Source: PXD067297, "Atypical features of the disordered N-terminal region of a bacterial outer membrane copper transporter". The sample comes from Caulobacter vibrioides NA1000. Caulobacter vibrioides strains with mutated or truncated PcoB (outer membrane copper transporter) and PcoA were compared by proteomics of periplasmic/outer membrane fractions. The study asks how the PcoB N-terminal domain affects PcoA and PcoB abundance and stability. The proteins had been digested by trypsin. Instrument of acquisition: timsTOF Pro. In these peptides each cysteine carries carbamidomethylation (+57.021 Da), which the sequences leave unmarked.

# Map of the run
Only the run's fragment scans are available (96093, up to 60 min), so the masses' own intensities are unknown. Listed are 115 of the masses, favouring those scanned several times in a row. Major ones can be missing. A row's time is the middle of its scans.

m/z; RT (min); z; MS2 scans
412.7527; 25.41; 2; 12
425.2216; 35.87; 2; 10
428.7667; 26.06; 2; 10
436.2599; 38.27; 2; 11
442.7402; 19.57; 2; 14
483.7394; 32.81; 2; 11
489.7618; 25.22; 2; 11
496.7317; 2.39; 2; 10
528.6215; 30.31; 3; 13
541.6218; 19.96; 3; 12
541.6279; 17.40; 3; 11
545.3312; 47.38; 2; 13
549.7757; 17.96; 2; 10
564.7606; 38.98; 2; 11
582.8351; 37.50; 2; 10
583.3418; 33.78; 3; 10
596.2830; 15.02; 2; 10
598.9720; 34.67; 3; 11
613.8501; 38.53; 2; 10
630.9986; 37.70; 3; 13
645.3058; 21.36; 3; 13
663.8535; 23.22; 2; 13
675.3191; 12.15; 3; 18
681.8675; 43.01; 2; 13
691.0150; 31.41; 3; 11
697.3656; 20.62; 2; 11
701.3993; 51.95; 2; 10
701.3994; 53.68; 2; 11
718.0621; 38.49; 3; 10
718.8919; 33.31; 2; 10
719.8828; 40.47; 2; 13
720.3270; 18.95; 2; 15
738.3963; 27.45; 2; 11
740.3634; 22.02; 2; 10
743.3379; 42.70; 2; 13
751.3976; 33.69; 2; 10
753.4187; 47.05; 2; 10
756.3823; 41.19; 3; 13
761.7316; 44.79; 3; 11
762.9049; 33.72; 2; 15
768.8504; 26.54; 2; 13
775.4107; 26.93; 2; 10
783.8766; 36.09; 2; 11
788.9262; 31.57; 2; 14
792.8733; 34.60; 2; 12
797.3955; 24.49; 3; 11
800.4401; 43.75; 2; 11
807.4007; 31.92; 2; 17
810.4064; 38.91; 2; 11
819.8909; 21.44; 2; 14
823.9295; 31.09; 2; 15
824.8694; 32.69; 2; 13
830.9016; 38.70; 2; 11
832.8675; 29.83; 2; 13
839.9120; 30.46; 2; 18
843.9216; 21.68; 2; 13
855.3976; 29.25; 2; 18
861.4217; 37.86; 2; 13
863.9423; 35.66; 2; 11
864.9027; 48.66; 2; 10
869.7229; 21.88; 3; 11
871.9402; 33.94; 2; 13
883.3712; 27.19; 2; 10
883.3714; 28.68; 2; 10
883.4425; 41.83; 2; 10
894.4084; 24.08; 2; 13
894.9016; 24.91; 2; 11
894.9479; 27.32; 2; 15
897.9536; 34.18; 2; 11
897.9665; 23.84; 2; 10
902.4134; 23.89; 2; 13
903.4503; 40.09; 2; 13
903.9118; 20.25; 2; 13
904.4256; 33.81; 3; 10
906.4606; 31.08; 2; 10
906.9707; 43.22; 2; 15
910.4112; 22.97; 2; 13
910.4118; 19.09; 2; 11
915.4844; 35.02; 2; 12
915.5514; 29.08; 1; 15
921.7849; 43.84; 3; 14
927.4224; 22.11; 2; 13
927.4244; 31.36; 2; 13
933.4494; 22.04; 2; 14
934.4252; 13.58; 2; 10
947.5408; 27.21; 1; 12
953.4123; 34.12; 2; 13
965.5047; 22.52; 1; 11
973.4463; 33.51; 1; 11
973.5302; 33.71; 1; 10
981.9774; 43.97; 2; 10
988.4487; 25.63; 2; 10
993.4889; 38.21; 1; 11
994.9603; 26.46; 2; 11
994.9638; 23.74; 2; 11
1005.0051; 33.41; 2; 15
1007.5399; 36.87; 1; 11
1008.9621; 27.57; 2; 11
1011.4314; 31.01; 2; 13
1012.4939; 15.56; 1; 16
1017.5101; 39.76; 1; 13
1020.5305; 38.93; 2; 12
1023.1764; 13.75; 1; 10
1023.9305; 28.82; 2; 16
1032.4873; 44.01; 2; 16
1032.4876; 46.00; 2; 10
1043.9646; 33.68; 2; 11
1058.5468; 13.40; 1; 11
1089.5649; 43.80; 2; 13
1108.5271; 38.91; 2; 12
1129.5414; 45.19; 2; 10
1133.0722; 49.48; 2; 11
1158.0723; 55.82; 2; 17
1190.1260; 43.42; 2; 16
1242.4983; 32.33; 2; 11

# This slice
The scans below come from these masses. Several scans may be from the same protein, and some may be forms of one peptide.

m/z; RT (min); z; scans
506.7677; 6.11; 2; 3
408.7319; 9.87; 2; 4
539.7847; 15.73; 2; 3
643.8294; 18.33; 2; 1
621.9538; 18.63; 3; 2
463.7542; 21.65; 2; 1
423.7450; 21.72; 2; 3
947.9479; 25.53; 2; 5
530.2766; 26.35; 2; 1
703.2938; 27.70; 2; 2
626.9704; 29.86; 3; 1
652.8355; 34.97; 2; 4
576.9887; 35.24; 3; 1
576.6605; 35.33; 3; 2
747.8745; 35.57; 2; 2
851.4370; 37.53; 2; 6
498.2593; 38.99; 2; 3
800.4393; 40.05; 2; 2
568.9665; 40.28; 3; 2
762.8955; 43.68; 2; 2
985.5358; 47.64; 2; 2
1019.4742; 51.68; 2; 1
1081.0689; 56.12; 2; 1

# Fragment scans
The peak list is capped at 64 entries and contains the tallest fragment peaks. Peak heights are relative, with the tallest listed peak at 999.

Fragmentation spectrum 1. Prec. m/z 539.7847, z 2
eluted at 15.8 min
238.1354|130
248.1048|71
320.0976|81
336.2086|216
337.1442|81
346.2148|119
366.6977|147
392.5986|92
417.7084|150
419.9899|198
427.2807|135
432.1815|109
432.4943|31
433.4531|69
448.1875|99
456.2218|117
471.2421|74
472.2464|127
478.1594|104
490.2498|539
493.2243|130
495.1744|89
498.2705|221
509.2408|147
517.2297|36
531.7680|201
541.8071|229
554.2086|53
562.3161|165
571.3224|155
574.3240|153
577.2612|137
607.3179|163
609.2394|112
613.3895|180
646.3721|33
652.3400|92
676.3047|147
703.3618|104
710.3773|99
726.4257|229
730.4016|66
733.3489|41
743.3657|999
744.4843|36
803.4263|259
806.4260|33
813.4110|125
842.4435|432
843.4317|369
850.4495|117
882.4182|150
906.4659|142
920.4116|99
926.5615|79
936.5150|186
What it could be:
#1 VHVGDVPAER: almost certain
From: Acetyltransferase, GNAT family (CCNA_01789, A0A0H3C8U3)
Fragment ions:
336.2086,b3+
472.2464,y4+
490.2498,y9++
571.3224,y5+
607.3179,b6+
743.3657,y7+
842.4435,y8+

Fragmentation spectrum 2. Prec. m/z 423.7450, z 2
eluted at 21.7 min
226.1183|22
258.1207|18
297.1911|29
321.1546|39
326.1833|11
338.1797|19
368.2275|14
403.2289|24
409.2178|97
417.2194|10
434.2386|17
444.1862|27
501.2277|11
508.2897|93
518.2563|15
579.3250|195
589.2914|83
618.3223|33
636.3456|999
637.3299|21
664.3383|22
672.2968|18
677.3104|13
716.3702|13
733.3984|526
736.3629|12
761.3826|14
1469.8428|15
What it could be:
#1 LPGAVAYR: almost certain
From: Zn-dependent hydrolase, glyoxalase II family (CCNA_00483, A0A0H3C6Y7)
Fragment ions:
226.1183,internal PGA
321.1546,y2-NH3+
338.1797,y2+
409.2178,y3+
508.2897,y4+
579.3250,y5+
636.3456,y6+
716.3702,y7-NH3+
733.3984,y7+

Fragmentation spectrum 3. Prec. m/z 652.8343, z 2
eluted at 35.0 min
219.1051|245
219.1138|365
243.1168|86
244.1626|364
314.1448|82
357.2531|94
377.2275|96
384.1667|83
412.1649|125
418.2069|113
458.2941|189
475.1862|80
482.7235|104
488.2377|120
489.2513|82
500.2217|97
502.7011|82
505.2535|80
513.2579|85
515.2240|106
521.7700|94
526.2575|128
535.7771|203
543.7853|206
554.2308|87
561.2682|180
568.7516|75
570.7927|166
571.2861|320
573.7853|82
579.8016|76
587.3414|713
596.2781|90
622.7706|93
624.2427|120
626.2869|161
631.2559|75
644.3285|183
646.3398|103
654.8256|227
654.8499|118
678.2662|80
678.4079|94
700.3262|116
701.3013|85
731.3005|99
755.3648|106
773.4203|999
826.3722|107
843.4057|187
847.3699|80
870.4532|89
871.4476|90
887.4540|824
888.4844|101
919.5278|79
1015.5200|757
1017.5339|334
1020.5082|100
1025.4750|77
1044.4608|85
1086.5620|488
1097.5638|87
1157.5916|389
What it could be:
#1 FAAQNWETLPK: almost certain
From: Histidine--tRNA ligase (hisS, Q9A2P3)
Fragment ions:
219.1138,b2+
244.1626,y2+
314.1448,internal AQN
357.2531,y3+
418.2069,b4+
458.2941,y4+
500.2217,internal AQNW
515.2240,b5-NH3+
543.7853,y9++
570.7927,y10-NH3++
587.3414,y5+
644.3285,parent-NH3++
700.3262,b6-H2O+
701.3013,b6-NH3+
773.4203,y6+
847.3699,b7+
887.4540,y7+
1015.5200,y8+
1044.4608,b9-NH3+
1086.5620,y9+
1157.5916,y10+

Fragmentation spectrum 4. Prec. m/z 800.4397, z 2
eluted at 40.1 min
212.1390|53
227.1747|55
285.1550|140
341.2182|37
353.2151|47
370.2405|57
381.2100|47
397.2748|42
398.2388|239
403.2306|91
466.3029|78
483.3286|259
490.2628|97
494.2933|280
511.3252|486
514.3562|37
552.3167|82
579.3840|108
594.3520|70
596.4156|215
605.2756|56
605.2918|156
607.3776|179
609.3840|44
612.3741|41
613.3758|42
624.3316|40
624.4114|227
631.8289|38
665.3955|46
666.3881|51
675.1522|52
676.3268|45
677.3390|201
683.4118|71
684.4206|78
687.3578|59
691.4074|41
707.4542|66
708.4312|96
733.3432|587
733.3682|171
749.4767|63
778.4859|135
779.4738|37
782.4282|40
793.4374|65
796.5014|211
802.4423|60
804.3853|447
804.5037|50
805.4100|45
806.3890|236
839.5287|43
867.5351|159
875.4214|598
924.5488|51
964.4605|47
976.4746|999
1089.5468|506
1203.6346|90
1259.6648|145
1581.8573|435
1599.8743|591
What it could be:
#1 LLNGLLTAAGADSAGQK: almost certain
From: Histidine--tRNA ligase (hisS, Q9A2P3)
Fragment ions:
227.1747,b2+
285.1550,internal LNG
341.2182,b3+
381.2100,b4-NH3+
398.2388,b4+
403.2306,y4+
483.3286,a5+
490.2628,y5+
494.2933,b5-NH3+
511.3252,b5+
596.4156,a6+
605.2918,y6+
607.3776,b6-NH3+
624.4114,b6+
676.3268,y7+
687.3578,y15++
707.4542,b7-H2O+
708.4312,b7-NH3+
733.3432,y8+
778.4859,b8-H2O+
779.4738,b8-NH3+
796.5014,b8+
804.3853,y9+
867.5351,b9+
875.4214,y10+
924.5488,b10+
976.4746,y11+
1089.5468,y12+
1259.6648,y14+
1599.8743,parent+

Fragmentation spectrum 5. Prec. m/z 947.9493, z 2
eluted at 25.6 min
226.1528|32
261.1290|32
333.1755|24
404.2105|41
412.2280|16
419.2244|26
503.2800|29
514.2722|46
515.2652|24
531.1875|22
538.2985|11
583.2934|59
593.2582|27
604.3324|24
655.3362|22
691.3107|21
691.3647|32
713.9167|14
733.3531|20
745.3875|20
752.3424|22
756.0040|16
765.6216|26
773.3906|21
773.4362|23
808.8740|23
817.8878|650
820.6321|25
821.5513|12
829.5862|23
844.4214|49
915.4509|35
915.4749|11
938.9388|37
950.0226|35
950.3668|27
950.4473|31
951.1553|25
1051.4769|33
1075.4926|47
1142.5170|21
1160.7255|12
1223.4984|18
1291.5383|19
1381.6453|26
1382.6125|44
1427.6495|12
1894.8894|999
What it could be:
#1 IM[Oxidation]PGVSATAACESTVADAK: almost certain
From: Zn-dependent hydrolase, glyoxalase II family (CCNA_00483, A0A0H3C6Y7)
Fragment ions:
261.1290,b2+
333.1755,y3+
404.2105,y4+
503.2800,y5+
514.2722,b5+
583.2934,b6-H2O+
604.3324,y6+
691.3107,y14++
691.3647,y7+
745.3875,a8+
773.3906,b8+
808.8740,y17-H2O++
817.8878,y17++
844.4214,b9+
915.4509,b10+
938.9388,parent-H2O++
1051.4769,y10+
1075.4926,b11+
1381.6453,y14+
1894.8894,parent+

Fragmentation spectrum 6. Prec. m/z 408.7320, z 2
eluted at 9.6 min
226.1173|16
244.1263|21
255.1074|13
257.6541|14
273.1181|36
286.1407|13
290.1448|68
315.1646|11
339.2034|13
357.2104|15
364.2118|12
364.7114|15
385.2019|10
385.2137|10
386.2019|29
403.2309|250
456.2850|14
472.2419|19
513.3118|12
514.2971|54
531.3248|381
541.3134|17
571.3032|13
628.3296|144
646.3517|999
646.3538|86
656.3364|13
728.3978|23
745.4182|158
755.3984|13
What it could be:
#1 AVDKLDR: almost certain
From: Histidine--tRNA ligase (hisS, Q9A2P3)
Fragment ions:
257.6541,y4-NH3++
273.1181,y2-NH3+
286.1407,b3+
290.1448,y2+
315.1646,y5-NH3++
357.2104,internal DKL
364.2118,y6-H2O++
385.2137,y3-H2O+
386.2019,y3-NH3+
403.2309,y3+
456.2850,internal VDKL
472.2419,internal DKLD
513.3118,y4-H2O+
514.2971,y4-NH3+
531.3248,y4+
646.3517,y5+
728.3978,y6-NH3+
745.4182,y6+

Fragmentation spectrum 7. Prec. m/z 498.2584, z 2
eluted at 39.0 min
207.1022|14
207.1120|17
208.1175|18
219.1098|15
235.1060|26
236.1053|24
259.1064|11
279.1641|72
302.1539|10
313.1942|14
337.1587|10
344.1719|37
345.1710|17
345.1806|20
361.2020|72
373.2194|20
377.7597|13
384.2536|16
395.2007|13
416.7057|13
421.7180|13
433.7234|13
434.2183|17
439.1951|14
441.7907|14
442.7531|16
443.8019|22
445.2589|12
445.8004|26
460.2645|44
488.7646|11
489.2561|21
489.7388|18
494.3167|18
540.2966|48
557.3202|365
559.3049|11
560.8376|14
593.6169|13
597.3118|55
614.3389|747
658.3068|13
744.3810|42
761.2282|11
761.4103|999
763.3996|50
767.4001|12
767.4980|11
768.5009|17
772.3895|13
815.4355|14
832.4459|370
What it could be:
#1 YAFGPVWR: almost certain
From: Histidine--tRNA ligase (hisS, Q9A2P3)
Fragment ions:
207.1120,a2+
235.1060,b2+
279.1641,y4++
344.1719,y2-NH3+
361.2020,y2+
439.1951,b4+
460.2645,y3+
489.2561,parent-H2O++
489.7388,parent-NH3++
540.2966,y4-NH3+
557.3202,y4+
597.3118,y5-NH3+
614.3389,y5+
744.3810,y6-NH3+
761.4103,y6+
815.4355,y7-NH3+
832.4459,y7+

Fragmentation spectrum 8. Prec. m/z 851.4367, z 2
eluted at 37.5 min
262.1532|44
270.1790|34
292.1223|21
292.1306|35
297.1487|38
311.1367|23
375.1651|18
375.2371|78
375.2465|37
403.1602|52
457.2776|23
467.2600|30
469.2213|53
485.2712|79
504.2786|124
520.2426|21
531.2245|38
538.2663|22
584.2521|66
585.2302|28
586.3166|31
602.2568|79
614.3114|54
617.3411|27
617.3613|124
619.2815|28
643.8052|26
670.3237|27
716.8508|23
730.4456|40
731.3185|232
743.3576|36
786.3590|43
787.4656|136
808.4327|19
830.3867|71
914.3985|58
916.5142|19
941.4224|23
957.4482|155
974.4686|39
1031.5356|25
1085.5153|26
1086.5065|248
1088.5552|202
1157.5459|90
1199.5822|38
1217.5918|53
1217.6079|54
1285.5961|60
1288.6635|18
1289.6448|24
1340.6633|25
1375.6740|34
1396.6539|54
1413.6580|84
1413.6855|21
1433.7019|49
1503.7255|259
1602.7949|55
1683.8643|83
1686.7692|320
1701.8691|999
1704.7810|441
What it could be:
#1 VVAGSAEGDEGLLELSR: almost certain
From: Histidine--tRNA ligase (hisS, Q9A2P3)
Fragment ions:
262.1532,y2+
270.1790,b3+
375.2371,y3+
457.2776,a6+
467.2600,b6-H2O+
485.2712,b6+
504.2786,y4+
586.3166,a7+
614.3114,b7+
617.3613,y5+
716.8508,y14++
730.4456,y6+
743.3576,y15-H2O++
786.3590,b9+
787.4656,y7+
916.5142,y8+
1031.5356,y9+
1085.5153,b12+
1088.5552,y10+
1199.5822,y11-H2O+
1217.6079,y11+
1375.6740,y13+
1503.7255,y15+
1602.7949,y16+
1701.8691,parent+

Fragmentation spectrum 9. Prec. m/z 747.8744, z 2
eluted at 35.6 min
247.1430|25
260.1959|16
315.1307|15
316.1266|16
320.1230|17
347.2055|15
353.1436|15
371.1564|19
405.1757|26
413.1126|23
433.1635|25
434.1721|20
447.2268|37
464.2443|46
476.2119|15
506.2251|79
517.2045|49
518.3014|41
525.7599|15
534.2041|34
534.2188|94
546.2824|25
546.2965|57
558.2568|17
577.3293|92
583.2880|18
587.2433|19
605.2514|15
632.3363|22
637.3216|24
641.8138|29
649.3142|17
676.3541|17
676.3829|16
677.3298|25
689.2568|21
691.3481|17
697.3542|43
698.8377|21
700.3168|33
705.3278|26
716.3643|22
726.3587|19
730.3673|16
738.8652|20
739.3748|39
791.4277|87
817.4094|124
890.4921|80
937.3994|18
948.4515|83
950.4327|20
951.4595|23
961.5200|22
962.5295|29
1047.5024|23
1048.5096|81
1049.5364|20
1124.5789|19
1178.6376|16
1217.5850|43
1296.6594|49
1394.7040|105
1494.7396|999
What it could be:
#1 TPDGYAVDVLTTSR: almost certain
From: Nucleotidyltransferase-like domain-containing protein (CCNA_00992, A0A0H3C579)
Fragment ions:
353.1436,b4-H2O+
371.1564,b4+
447.2268,y4-NH3+
464.2443,y4+
506.2251,a5+
534.2188,b5+
577.3293,y5+
587.2433,b6-H2O+
605.2514,b6+
697.3542,y13++
738.8652,parent-H2O++
739.3748,parent-NH3++
791.4277,y7+
890.4921,y8+
961.5200,y9+
1124.5789,y10+
1296.6594,y12+
1494.7396,parent+

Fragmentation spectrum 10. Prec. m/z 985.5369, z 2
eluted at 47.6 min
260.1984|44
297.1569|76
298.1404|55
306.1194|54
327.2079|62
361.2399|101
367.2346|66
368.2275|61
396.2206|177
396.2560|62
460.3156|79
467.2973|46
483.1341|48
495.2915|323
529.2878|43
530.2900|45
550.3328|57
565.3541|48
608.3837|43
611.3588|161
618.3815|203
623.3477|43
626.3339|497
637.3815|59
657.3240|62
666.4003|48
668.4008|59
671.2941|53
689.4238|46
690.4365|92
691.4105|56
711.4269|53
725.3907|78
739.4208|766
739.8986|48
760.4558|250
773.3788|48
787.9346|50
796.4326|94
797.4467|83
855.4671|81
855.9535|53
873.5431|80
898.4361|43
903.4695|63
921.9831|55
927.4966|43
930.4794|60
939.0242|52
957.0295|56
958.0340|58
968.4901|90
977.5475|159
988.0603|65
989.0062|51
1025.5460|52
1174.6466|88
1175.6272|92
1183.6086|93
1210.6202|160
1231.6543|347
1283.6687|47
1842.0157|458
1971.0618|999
What it could be:
#1 GAPAVVMLGGDEIAAGTVTIK: almost certain
From: Histidine--tRNA ligase (hisS, Q9A2P3)
Fragment ions:
260.1984,y2+
297.1569,b4+
361.2399,y3+
367.2346,internal PAVV
368.2275,a5+
396.2206,b5+
460.3156,y4+
467.2973,a6+
495.2915,b6+
611.3588,internal PAVVML
618.3815,y6+
626.3339,b7+
689.4238,y7+
711.4269,a8+
739.4208,b8+
760.4558,y8+
787.9346,y16++
796.4326,b9+
873.5431,y9+
957.0295,y20++
968.4901,b11+
1174.6466,y12+
1210.6202,b13+
1231.6543,y13+
1842.0157,y19+

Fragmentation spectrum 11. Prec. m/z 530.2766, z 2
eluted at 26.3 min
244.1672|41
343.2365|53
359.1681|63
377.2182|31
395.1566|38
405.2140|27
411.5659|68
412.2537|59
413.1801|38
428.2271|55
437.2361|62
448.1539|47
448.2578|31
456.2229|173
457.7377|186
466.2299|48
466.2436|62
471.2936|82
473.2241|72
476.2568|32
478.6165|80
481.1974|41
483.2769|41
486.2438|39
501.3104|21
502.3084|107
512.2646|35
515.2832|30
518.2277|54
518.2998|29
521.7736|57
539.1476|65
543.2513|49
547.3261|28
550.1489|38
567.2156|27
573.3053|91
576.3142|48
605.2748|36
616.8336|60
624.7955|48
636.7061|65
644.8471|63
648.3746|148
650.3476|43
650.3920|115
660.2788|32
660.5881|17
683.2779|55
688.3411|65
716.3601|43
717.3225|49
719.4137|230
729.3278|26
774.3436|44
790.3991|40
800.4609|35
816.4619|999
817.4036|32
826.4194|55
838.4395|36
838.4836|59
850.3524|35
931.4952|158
What it could be:
#1 GADPAFSAVPK: almost certain
From: Nucleotidyltransferase-like domain-containing protein (CCNA_00992, A0A0H3C579)
Fragment ions:
244.1672,y2+
343.2365,y3+
405.2140,internal FSAV
457.7377,y9-NH3++
501.3104,y5+
521.7736,parent-NH3++
573.3053,internal PAFSAV
648.3746,y6+
717.3225,b8+
719.4137,y7+
816.4619,y8+
931.4952,y9+

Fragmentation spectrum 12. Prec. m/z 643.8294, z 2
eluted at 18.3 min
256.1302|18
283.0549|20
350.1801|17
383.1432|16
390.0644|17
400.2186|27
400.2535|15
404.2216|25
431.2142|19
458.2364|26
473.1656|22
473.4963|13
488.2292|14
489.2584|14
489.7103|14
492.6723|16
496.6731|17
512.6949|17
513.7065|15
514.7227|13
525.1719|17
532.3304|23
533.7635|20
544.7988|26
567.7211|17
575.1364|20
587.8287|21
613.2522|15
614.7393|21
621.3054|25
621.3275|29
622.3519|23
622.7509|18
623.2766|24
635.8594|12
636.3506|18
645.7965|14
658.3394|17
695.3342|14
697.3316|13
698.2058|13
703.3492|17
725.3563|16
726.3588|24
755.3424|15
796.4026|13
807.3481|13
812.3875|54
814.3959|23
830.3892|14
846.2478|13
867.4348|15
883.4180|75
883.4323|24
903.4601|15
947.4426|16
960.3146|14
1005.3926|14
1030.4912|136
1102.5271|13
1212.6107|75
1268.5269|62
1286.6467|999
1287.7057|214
What it could be: unidentified

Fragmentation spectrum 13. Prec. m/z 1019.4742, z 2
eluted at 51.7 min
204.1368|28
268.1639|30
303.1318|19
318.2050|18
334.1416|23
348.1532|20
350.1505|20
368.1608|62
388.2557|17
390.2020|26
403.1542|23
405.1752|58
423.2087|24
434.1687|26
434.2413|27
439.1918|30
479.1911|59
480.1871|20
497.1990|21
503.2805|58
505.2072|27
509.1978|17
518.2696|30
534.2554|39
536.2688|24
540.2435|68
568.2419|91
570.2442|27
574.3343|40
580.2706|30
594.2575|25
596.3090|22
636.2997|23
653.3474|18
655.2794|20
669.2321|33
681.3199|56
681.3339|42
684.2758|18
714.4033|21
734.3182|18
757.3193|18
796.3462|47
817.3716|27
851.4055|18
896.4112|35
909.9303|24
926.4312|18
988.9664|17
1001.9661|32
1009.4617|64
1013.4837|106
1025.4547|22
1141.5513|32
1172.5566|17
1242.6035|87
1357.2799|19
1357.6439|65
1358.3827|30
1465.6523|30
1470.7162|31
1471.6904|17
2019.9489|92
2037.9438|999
What it could be:
#1 YGFEALDTGAFEYADALGK: almost certain
From: Histidine--tRNA ligase (hisS, Q9A2P3)
Fragment ions:
204.1368,y2+
334.1416,internal GFE
348.1532,internal FEA
350.1505,b3-H2O+
368.1608,b3+
388.2557,y4+
405.1752,internal GFEA
479.1911,b4-H2O+
497.1990,b4+
503.2805,y5+
534.2554,y10-NH3++
540.2435,a5+
568.2419,b5+
681.3199,b6+
796.3462,b7+
1013.4837,y9+
1025.4547,b10+
1141.5513,y11+
1242.6035,y12+
1357.6439,y13+
1470.7162,y14+
2037.9438,parent+

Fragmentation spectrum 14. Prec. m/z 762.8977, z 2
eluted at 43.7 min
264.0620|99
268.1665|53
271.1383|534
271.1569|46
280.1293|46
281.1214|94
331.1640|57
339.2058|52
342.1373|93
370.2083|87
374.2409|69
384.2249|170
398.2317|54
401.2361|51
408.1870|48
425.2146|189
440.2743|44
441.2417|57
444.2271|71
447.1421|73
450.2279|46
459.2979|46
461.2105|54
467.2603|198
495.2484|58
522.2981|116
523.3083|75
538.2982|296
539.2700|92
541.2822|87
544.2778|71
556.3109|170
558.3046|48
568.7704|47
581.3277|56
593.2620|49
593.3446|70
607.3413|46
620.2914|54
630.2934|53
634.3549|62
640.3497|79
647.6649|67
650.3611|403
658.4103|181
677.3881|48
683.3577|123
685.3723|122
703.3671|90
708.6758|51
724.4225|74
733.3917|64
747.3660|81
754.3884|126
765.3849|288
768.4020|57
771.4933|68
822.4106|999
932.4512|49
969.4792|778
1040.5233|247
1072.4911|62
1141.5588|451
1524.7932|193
What it could be:
#1 AAQITAFGDGASFLR: almost certain
From: Nucleotidyltransferase-like domain-containing protein (CCNA_00992, A0A0H3C579)
Fragment ions:
271.1383,b3+
384.2249,b4+
467.2603,b5-H2O+
522.2981,y4+
538.2982,b6-H2O+
556.3109,b6+
593.3446,y5+
650.3611,y6+
685.3723,b7-H2O+
703.3671,b7+
747.3660,y7-H2O+
754.3884,parent-NH3++
765.3849,y7+
822.4106,y8+
932.4512,b10+
969.4792,y9+
1040.5233,y10+
1072.4911,b12-H2O+
1141.5588,y11+

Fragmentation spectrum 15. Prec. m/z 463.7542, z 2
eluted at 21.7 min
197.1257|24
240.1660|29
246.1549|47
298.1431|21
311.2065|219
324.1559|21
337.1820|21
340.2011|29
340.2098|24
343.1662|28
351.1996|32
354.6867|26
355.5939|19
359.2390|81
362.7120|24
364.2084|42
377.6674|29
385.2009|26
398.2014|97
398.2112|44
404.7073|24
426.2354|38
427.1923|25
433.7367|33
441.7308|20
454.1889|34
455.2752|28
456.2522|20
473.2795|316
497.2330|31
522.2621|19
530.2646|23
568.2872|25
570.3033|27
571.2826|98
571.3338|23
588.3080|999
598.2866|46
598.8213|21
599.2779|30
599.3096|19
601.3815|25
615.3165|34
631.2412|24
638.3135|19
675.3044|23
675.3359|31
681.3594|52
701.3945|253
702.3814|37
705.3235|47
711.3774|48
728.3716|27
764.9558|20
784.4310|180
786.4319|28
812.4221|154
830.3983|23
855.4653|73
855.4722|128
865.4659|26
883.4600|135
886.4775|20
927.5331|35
What it could be:
#1 AAT[Dehydrated]LDNIAR: highly likely
From: Histidine--tRNA ligase (hisS, Q9A2P3)
Fragment ions:
197.1257,internal T[Dehydrated]L
246.1549,y2+
351.1996,y6++
359.2390,y3+
456.2522,y4-NH3+
473.2795,y4+
570.3033,y5-H2O+
571.2826,y5-NH3+
588.3080,y5+
681.3594,b7+
701.3945,y6+
784.4310,y7+
855.4653,y8+

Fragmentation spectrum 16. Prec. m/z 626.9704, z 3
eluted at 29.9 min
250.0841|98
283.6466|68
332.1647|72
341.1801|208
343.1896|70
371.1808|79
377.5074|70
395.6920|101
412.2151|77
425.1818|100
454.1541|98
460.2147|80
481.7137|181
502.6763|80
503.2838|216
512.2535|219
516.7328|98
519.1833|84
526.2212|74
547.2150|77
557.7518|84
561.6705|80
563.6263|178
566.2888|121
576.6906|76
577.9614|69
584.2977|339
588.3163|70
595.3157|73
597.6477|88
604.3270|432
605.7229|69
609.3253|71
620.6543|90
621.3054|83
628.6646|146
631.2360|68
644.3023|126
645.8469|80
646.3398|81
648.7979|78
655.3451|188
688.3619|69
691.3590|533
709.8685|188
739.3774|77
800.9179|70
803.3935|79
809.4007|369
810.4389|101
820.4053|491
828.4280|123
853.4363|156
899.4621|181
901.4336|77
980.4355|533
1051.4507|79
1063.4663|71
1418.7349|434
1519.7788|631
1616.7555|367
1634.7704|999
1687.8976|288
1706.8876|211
Relative to scan 5, this peptide measures about 15.99 Da lighter. Shared peaks include that scan's y5+, y6+ and y7+. Moved by the same mass: that scan's b9+ to 828.4280, b10+ to 899.4621.
What it could be:
#1 IMPGVSATAACESTVADAK: highly likely
From: Zn-dependent hydrolase, glyoxalase II family (CCNA_00483, A0A0H3C6Y7)
Fragment ions:
341.1801,internal PGVS
481.7137,y9-H2O++
503.2838,y5+
604.3270,y6+
691.3590,y7+
739.3774,b8-H2O+
820.4053,y8+
828.4280,b9+
899.4621,b10+
980.4355,y9+
1616.7555,y17-H2O+
1634.7704,y17+

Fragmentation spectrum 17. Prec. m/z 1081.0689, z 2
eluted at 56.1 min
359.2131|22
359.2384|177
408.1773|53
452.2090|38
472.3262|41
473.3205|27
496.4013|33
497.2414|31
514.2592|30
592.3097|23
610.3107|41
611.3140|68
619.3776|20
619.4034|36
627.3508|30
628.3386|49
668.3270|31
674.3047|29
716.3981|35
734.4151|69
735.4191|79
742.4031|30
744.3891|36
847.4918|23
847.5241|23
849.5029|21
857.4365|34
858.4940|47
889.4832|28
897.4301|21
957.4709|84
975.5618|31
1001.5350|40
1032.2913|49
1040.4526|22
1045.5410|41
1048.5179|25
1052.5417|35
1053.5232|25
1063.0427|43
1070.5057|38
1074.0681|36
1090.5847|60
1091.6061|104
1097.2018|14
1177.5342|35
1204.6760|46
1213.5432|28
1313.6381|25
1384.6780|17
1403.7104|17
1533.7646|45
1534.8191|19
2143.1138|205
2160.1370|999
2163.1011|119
What it could be:
#1 ASNIQLNDTIDQLDFIALR picked at isotope +1: almost certain
From: Zn-dependent hydrolase, glyoxalase II family (CCNA_00483, A0A0H3C6Y7)
Fragment ions:
359.2384,y3+
472.3262,y4+
497.2414,b5-NH3+
514.2592,b5+
610.3107,b6-NH3+
611.3140,b6-NH3+ isotope
619.4034,y5+
627.3508,b6+
716.3981,y6-H2O+
734.4151,y6+
735.4191,y6+ isotope
847.4918,y7+
957.4709,b9+
975.5618,y8+
1001.5350,y17++
1052.5417,b10-H2O+
1053.5232,b10-NH3+
1090.5847,y9+
1313.6381,b12+
1533.7646,y13+
2160.1370,parent+

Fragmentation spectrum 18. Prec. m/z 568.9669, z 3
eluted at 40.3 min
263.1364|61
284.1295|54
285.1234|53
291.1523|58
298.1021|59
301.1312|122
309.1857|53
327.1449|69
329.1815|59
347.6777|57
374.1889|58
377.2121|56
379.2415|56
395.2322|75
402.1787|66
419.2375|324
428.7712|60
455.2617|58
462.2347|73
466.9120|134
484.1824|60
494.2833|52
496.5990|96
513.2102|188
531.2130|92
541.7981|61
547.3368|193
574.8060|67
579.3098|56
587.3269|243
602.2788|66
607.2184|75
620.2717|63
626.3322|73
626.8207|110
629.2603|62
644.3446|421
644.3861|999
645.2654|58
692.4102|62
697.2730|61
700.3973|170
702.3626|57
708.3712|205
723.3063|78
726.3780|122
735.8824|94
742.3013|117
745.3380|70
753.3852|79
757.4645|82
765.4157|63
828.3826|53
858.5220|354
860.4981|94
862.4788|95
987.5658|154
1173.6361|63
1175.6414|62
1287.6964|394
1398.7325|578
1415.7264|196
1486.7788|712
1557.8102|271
Compared with scan 3, this peptide measures about 400.22 Da heavier. Shifted by that mass: that scan's y2+ to 644.3861 (y5+ here), y3+ to 757.4645 (y6+ here), y4+ to 858.5220 (y7+ here), y5+ to 987.5658 (y8+ here), y6+ to 1173.6361 (y9+ here).
What it could be:
#1 FAAQNWETLPKPFR: almost certain
From: Histidine--tRNA ligase (hisS, Q9A2P3)
Fragment ions:
301.1312,internal NW
379.2415,y6++
419.2375,y3+
494.2833,y8++
547.3368,y4+
587.3269,y9++
644.3446,y10++
644.3861,y5+
708.3712,y11++
757.4645,y6+
858.5220,y7+
987.5658,y8+
1173.6361,y9+
1287.6964,y10+
1398.7325,y11-NH3+
1415.7264,y11+
1486.7788,y12+
1557.8102,y13+

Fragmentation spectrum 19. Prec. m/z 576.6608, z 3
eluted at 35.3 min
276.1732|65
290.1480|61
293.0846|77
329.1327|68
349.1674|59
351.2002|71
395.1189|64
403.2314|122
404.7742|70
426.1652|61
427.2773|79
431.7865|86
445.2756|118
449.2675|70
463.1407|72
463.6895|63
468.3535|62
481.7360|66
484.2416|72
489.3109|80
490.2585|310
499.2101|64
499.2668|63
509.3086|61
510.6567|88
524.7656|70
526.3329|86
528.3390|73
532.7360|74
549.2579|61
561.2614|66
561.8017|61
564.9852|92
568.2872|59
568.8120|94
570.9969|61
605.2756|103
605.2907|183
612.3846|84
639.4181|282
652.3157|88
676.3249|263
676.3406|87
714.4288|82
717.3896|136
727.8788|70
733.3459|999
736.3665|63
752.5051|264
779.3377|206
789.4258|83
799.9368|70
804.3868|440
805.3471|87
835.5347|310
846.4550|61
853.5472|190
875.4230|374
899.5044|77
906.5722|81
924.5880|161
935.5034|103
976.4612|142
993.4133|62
Compared with scan 4, this peptide measures about 128.10 Da heavier. The peaks in common include that scan's y4+, y5+, y6+, y7+, y8+, y9+, y10+ and y11+. Moved by the same mass: scan 4's b4+ to 526.3329 (b5+ here), b5+ to 639.4181 (b6+ here), b6+ to 752.5051 (b7+ here), b8+ to 924.5880 (b9+ here).
What it could be:
#1 KLLNGLLTAAGADSAGQK: almost certain
From: Histidine--tRNA ligase (hisS, Q9A2P3)
Fragment ions:
403.2314,y4+
427.2773,b8++
489.3109,b10-H2O++
490.2585,y5+
509.3086,b5-NH3+
526.3329,b5+
605.2907,y6+
639.4181,b6+
676.3249,y7+
733.3459,y8+
752.5051,b7+
804.3868,y9+
835.5347,b8-H2O+
853.5472,b8+
875.4230,y10+
906.5722,b9-H2O+
924.5880,b9+
976.4612,y11+

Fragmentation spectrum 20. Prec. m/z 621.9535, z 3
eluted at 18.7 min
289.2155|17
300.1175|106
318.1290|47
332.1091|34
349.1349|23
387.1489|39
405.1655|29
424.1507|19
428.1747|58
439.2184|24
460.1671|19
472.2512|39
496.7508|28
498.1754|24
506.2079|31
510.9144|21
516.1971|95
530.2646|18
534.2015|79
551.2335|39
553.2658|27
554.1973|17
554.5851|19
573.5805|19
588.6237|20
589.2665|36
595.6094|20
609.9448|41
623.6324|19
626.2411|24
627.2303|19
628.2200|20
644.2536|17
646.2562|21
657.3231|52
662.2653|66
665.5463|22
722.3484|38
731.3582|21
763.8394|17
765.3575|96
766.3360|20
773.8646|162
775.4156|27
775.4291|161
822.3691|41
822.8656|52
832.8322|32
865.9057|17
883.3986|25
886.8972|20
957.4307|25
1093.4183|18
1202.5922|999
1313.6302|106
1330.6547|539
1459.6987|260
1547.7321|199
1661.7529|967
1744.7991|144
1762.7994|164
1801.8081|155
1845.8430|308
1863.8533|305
What it could be:
#1 TTDSEQPNTDFRPEAR: almost certain
From: Histidine--tRNA ligase (hisS, Q9A2P3)
Fragment ions:
300.1175,b3-H2O+
318.1290,b3+
332.1091,internal DSE
387.1489,b4-H2O+
405.1655,b4+
428.1747,internal PNTD
460.1671,internal DSEQ
472.2512,y4+
506.2079,a5+
516.1971,b5-H2O+
534.2015,b5+
553.2658,y9++
554.5851,y14+++
644.2536,b6-H2O+
657.3231,y11-NH3++
662.2653,b6+
765.3575,y13-NH3++
773.8646,y13++
775.4156,y6+
822.3691,y14-H2O++
822.8656,y14-NH3++
1202.5922,y10+
1313.6302,y11-NH3+
1330.6547,y11+
1459.6987,y12+
1661.7529,y14+
1744.7991,y15-H2O+
1762.7994,y15+
1863.8533,parent+

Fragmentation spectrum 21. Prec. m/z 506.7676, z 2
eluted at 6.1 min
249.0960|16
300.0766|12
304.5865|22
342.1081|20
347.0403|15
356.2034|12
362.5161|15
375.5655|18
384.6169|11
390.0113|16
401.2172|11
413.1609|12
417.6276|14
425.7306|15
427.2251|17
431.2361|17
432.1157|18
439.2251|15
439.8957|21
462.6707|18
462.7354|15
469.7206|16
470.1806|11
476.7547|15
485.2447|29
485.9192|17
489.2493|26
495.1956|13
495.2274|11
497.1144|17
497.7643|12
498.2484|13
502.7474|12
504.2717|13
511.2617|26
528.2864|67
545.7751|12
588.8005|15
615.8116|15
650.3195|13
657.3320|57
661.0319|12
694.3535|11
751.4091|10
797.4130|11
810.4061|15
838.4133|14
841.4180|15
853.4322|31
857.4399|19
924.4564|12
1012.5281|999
What it could be:
#1 AAGREPGGAAR: highly likely
From: Histidine--tRNA ligase (hisS, Q9A2P3)
Fragment ions:
356.2034,b4+
431.2361,y5+
462.7354,y10-NH3++
485.2447,b5+
497.7643,parent-H2O++
498.2484,parent-NH3++
511.2617,y6-NH3+
528.2864,y6+
657.3320,y7+
838.4133,b10+
853.4322,y9-NH3+
924.4564,y10-NH3+
1012.5281,parent+

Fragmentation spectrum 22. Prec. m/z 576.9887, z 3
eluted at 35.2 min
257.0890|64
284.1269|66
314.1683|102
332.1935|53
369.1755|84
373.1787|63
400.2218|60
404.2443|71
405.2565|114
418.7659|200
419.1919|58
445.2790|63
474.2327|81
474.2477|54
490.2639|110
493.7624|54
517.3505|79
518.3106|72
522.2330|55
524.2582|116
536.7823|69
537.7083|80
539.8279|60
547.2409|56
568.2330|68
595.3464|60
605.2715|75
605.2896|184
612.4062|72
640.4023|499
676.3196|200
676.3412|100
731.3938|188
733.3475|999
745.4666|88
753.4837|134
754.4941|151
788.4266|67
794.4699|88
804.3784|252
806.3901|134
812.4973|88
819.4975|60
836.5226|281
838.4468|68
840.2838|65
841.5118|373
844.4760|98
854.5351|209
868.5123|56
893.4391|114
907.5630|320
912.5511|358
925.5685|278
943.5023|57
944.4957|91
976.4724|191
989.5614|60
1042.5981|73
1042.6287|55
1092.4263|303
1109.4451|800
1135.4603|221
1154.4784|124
Against scan 19, the neutral mass is about 0.98 Da heavier. Recurring here: scan 19's y5+, y6+, y7+, y8+, y9+ and y11+. Shifted by that mass: that scan's b6+ to 640.4023, b7+ to 753.4837, b8+ to 854.5351, b9+ to 925.5685.
What it could be:
#1 KLLN[Deamidated]GLLTAAGADSAGQK: highly likely
From: Histidine--tRNA ligase (hisS, Q9A2P3)
Fragment ions:
332.1935,y3+
418.7659,b8-H2O++
490.2639,y5+
518.3106,b11-H2O++
605.2896,y6+
612.4062,a6+
640.4023,b6+
676.3196,y7+
733.3475,y8+
753.4837,b7+
804.3784,y9+
836.5226,b8-H2O+
854.5351,b8+
907.5630,b9-H2O+
925.5685,b9+
976.4724,y11+

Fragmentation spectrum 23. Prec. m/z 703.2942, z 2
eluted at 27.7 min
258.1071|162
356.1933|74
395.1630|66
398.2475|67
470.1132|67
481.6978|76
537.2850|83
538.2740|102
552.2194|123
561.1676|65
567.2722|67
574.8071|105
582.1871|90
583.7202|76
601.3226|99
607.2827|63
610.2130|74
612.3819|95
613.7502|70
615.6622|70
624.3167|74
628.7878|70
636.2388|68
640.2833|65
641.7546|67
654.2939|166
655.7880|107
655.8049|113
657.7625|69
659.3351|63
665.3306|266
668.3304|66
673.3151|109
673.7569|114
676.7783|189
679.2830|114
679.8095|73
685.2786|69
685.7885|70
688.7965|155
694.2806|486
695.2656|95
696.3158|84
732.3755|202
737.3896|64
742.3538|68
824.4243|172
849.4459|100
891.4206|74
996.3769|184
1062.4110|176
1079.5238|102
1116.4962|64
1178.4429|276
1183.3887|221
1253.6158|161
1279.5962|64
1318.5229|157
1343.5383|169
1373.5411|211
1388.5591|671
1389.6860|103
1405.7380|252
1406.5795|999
What it could be: not identified

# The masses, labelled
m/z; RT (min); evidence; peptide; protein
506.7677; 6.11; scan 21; AAGREPGGAAR; hisS
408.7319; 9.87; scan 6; AVDKLDR; hisS
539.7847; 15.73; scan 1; VHVGDVPAER; Acetyltransferase, GNAT family (A0A0H3C8U3)
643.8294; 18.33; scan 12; unlabelled; -
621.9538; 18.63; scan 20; TTDSEQPNTDFRPEAR; hisS
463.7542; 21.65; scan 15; AAT[Dehydrated]LDNIAR; hisS
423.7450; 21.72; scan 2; LPGAVAYR; Zn-dependent hydrolase, glyoxalase II family (A0A0H3C6Y7)
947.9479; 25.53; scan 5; IM[Oxidation]PGVSATAACESTVADAK; Zn-dependent hydrolase, glyoxalase II family (A0A0H3C6Y7)
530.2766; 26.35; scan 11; GADPAFSAVPK; Nucleotidyltransferase-like domain-containing protein (A0A0H3C579)
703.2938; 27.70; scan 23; unlabelled; -
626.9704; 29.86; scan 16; IMPGVSATAACESTVADAK; Zn-dependent hydrolase, glyoxalase II family (A0A0H3C6Y7)
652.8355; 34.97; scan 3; FAAQNWETLPK; hisS
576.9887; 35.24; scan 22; KLLN[Deamidated]GLLTAAGADSAGQK; hisS
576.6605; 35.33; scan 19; KLLNGLLTAAGADSAGQK; hisS
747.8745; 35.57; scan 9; TPDGYAVDVLTTSR; Nucleotidyltransferase-like domain-containing protein (A0A0H3C579)
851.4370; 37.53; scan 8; VVAGSAEGDEGLLELSR; hisS
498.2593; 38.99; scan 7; YAFGPVWR; hisS
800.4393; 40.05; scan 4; LLNGLLTAAGADSAGQK; hisS
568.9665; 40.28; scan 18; FAAQNWETLPKPFR; hisS
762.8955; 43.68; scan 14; AAQITAFGDGASFLR; Nucleotidyltransferase-like domain-containing protein (A0A0H3C579)
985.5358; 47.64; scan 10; GAPAVVMLGGDEIAAGTVTIK; hisS
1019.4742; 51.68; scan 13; YGFEALDTGAFEYADALGK; hisS
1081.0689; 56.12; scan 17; ASNIQLNDTIDQLDFIALR picked at isotope +1; Zn-dependent hydrolase, glyoxalase II family (A0A0H3C6Y7)

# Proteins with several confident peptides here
- Scans 2, 5, 16 and 17: 3 peptides of Zn-dependent hydrolase, glyoxalase II family (CCNA_00483, A0A0H3C6Y7). These scans cover residues 146-153 and 200-237 of its 281 residues.
- Scans 3, 4, 6, 7, 8, 10, 13, 15, 18, 19, 20, 21 and 22: 12 peptides of Histidine--tRNA ligase (hisS, Q9A2P3). These scans cover residues 2-17, 47-65, 101-114, 116-123, 180-197, 203-209, 257-282, 372-382 and 432-452 of its 495 residues.
- Scans 9, 11 and 14: 3 peptides of Nucleotidyltransferase-like domain-containing protein (CCNA_00992, A0A0H3C579). These scans cover residues 23-37, 177-187 and 198-211 of its 337 residues.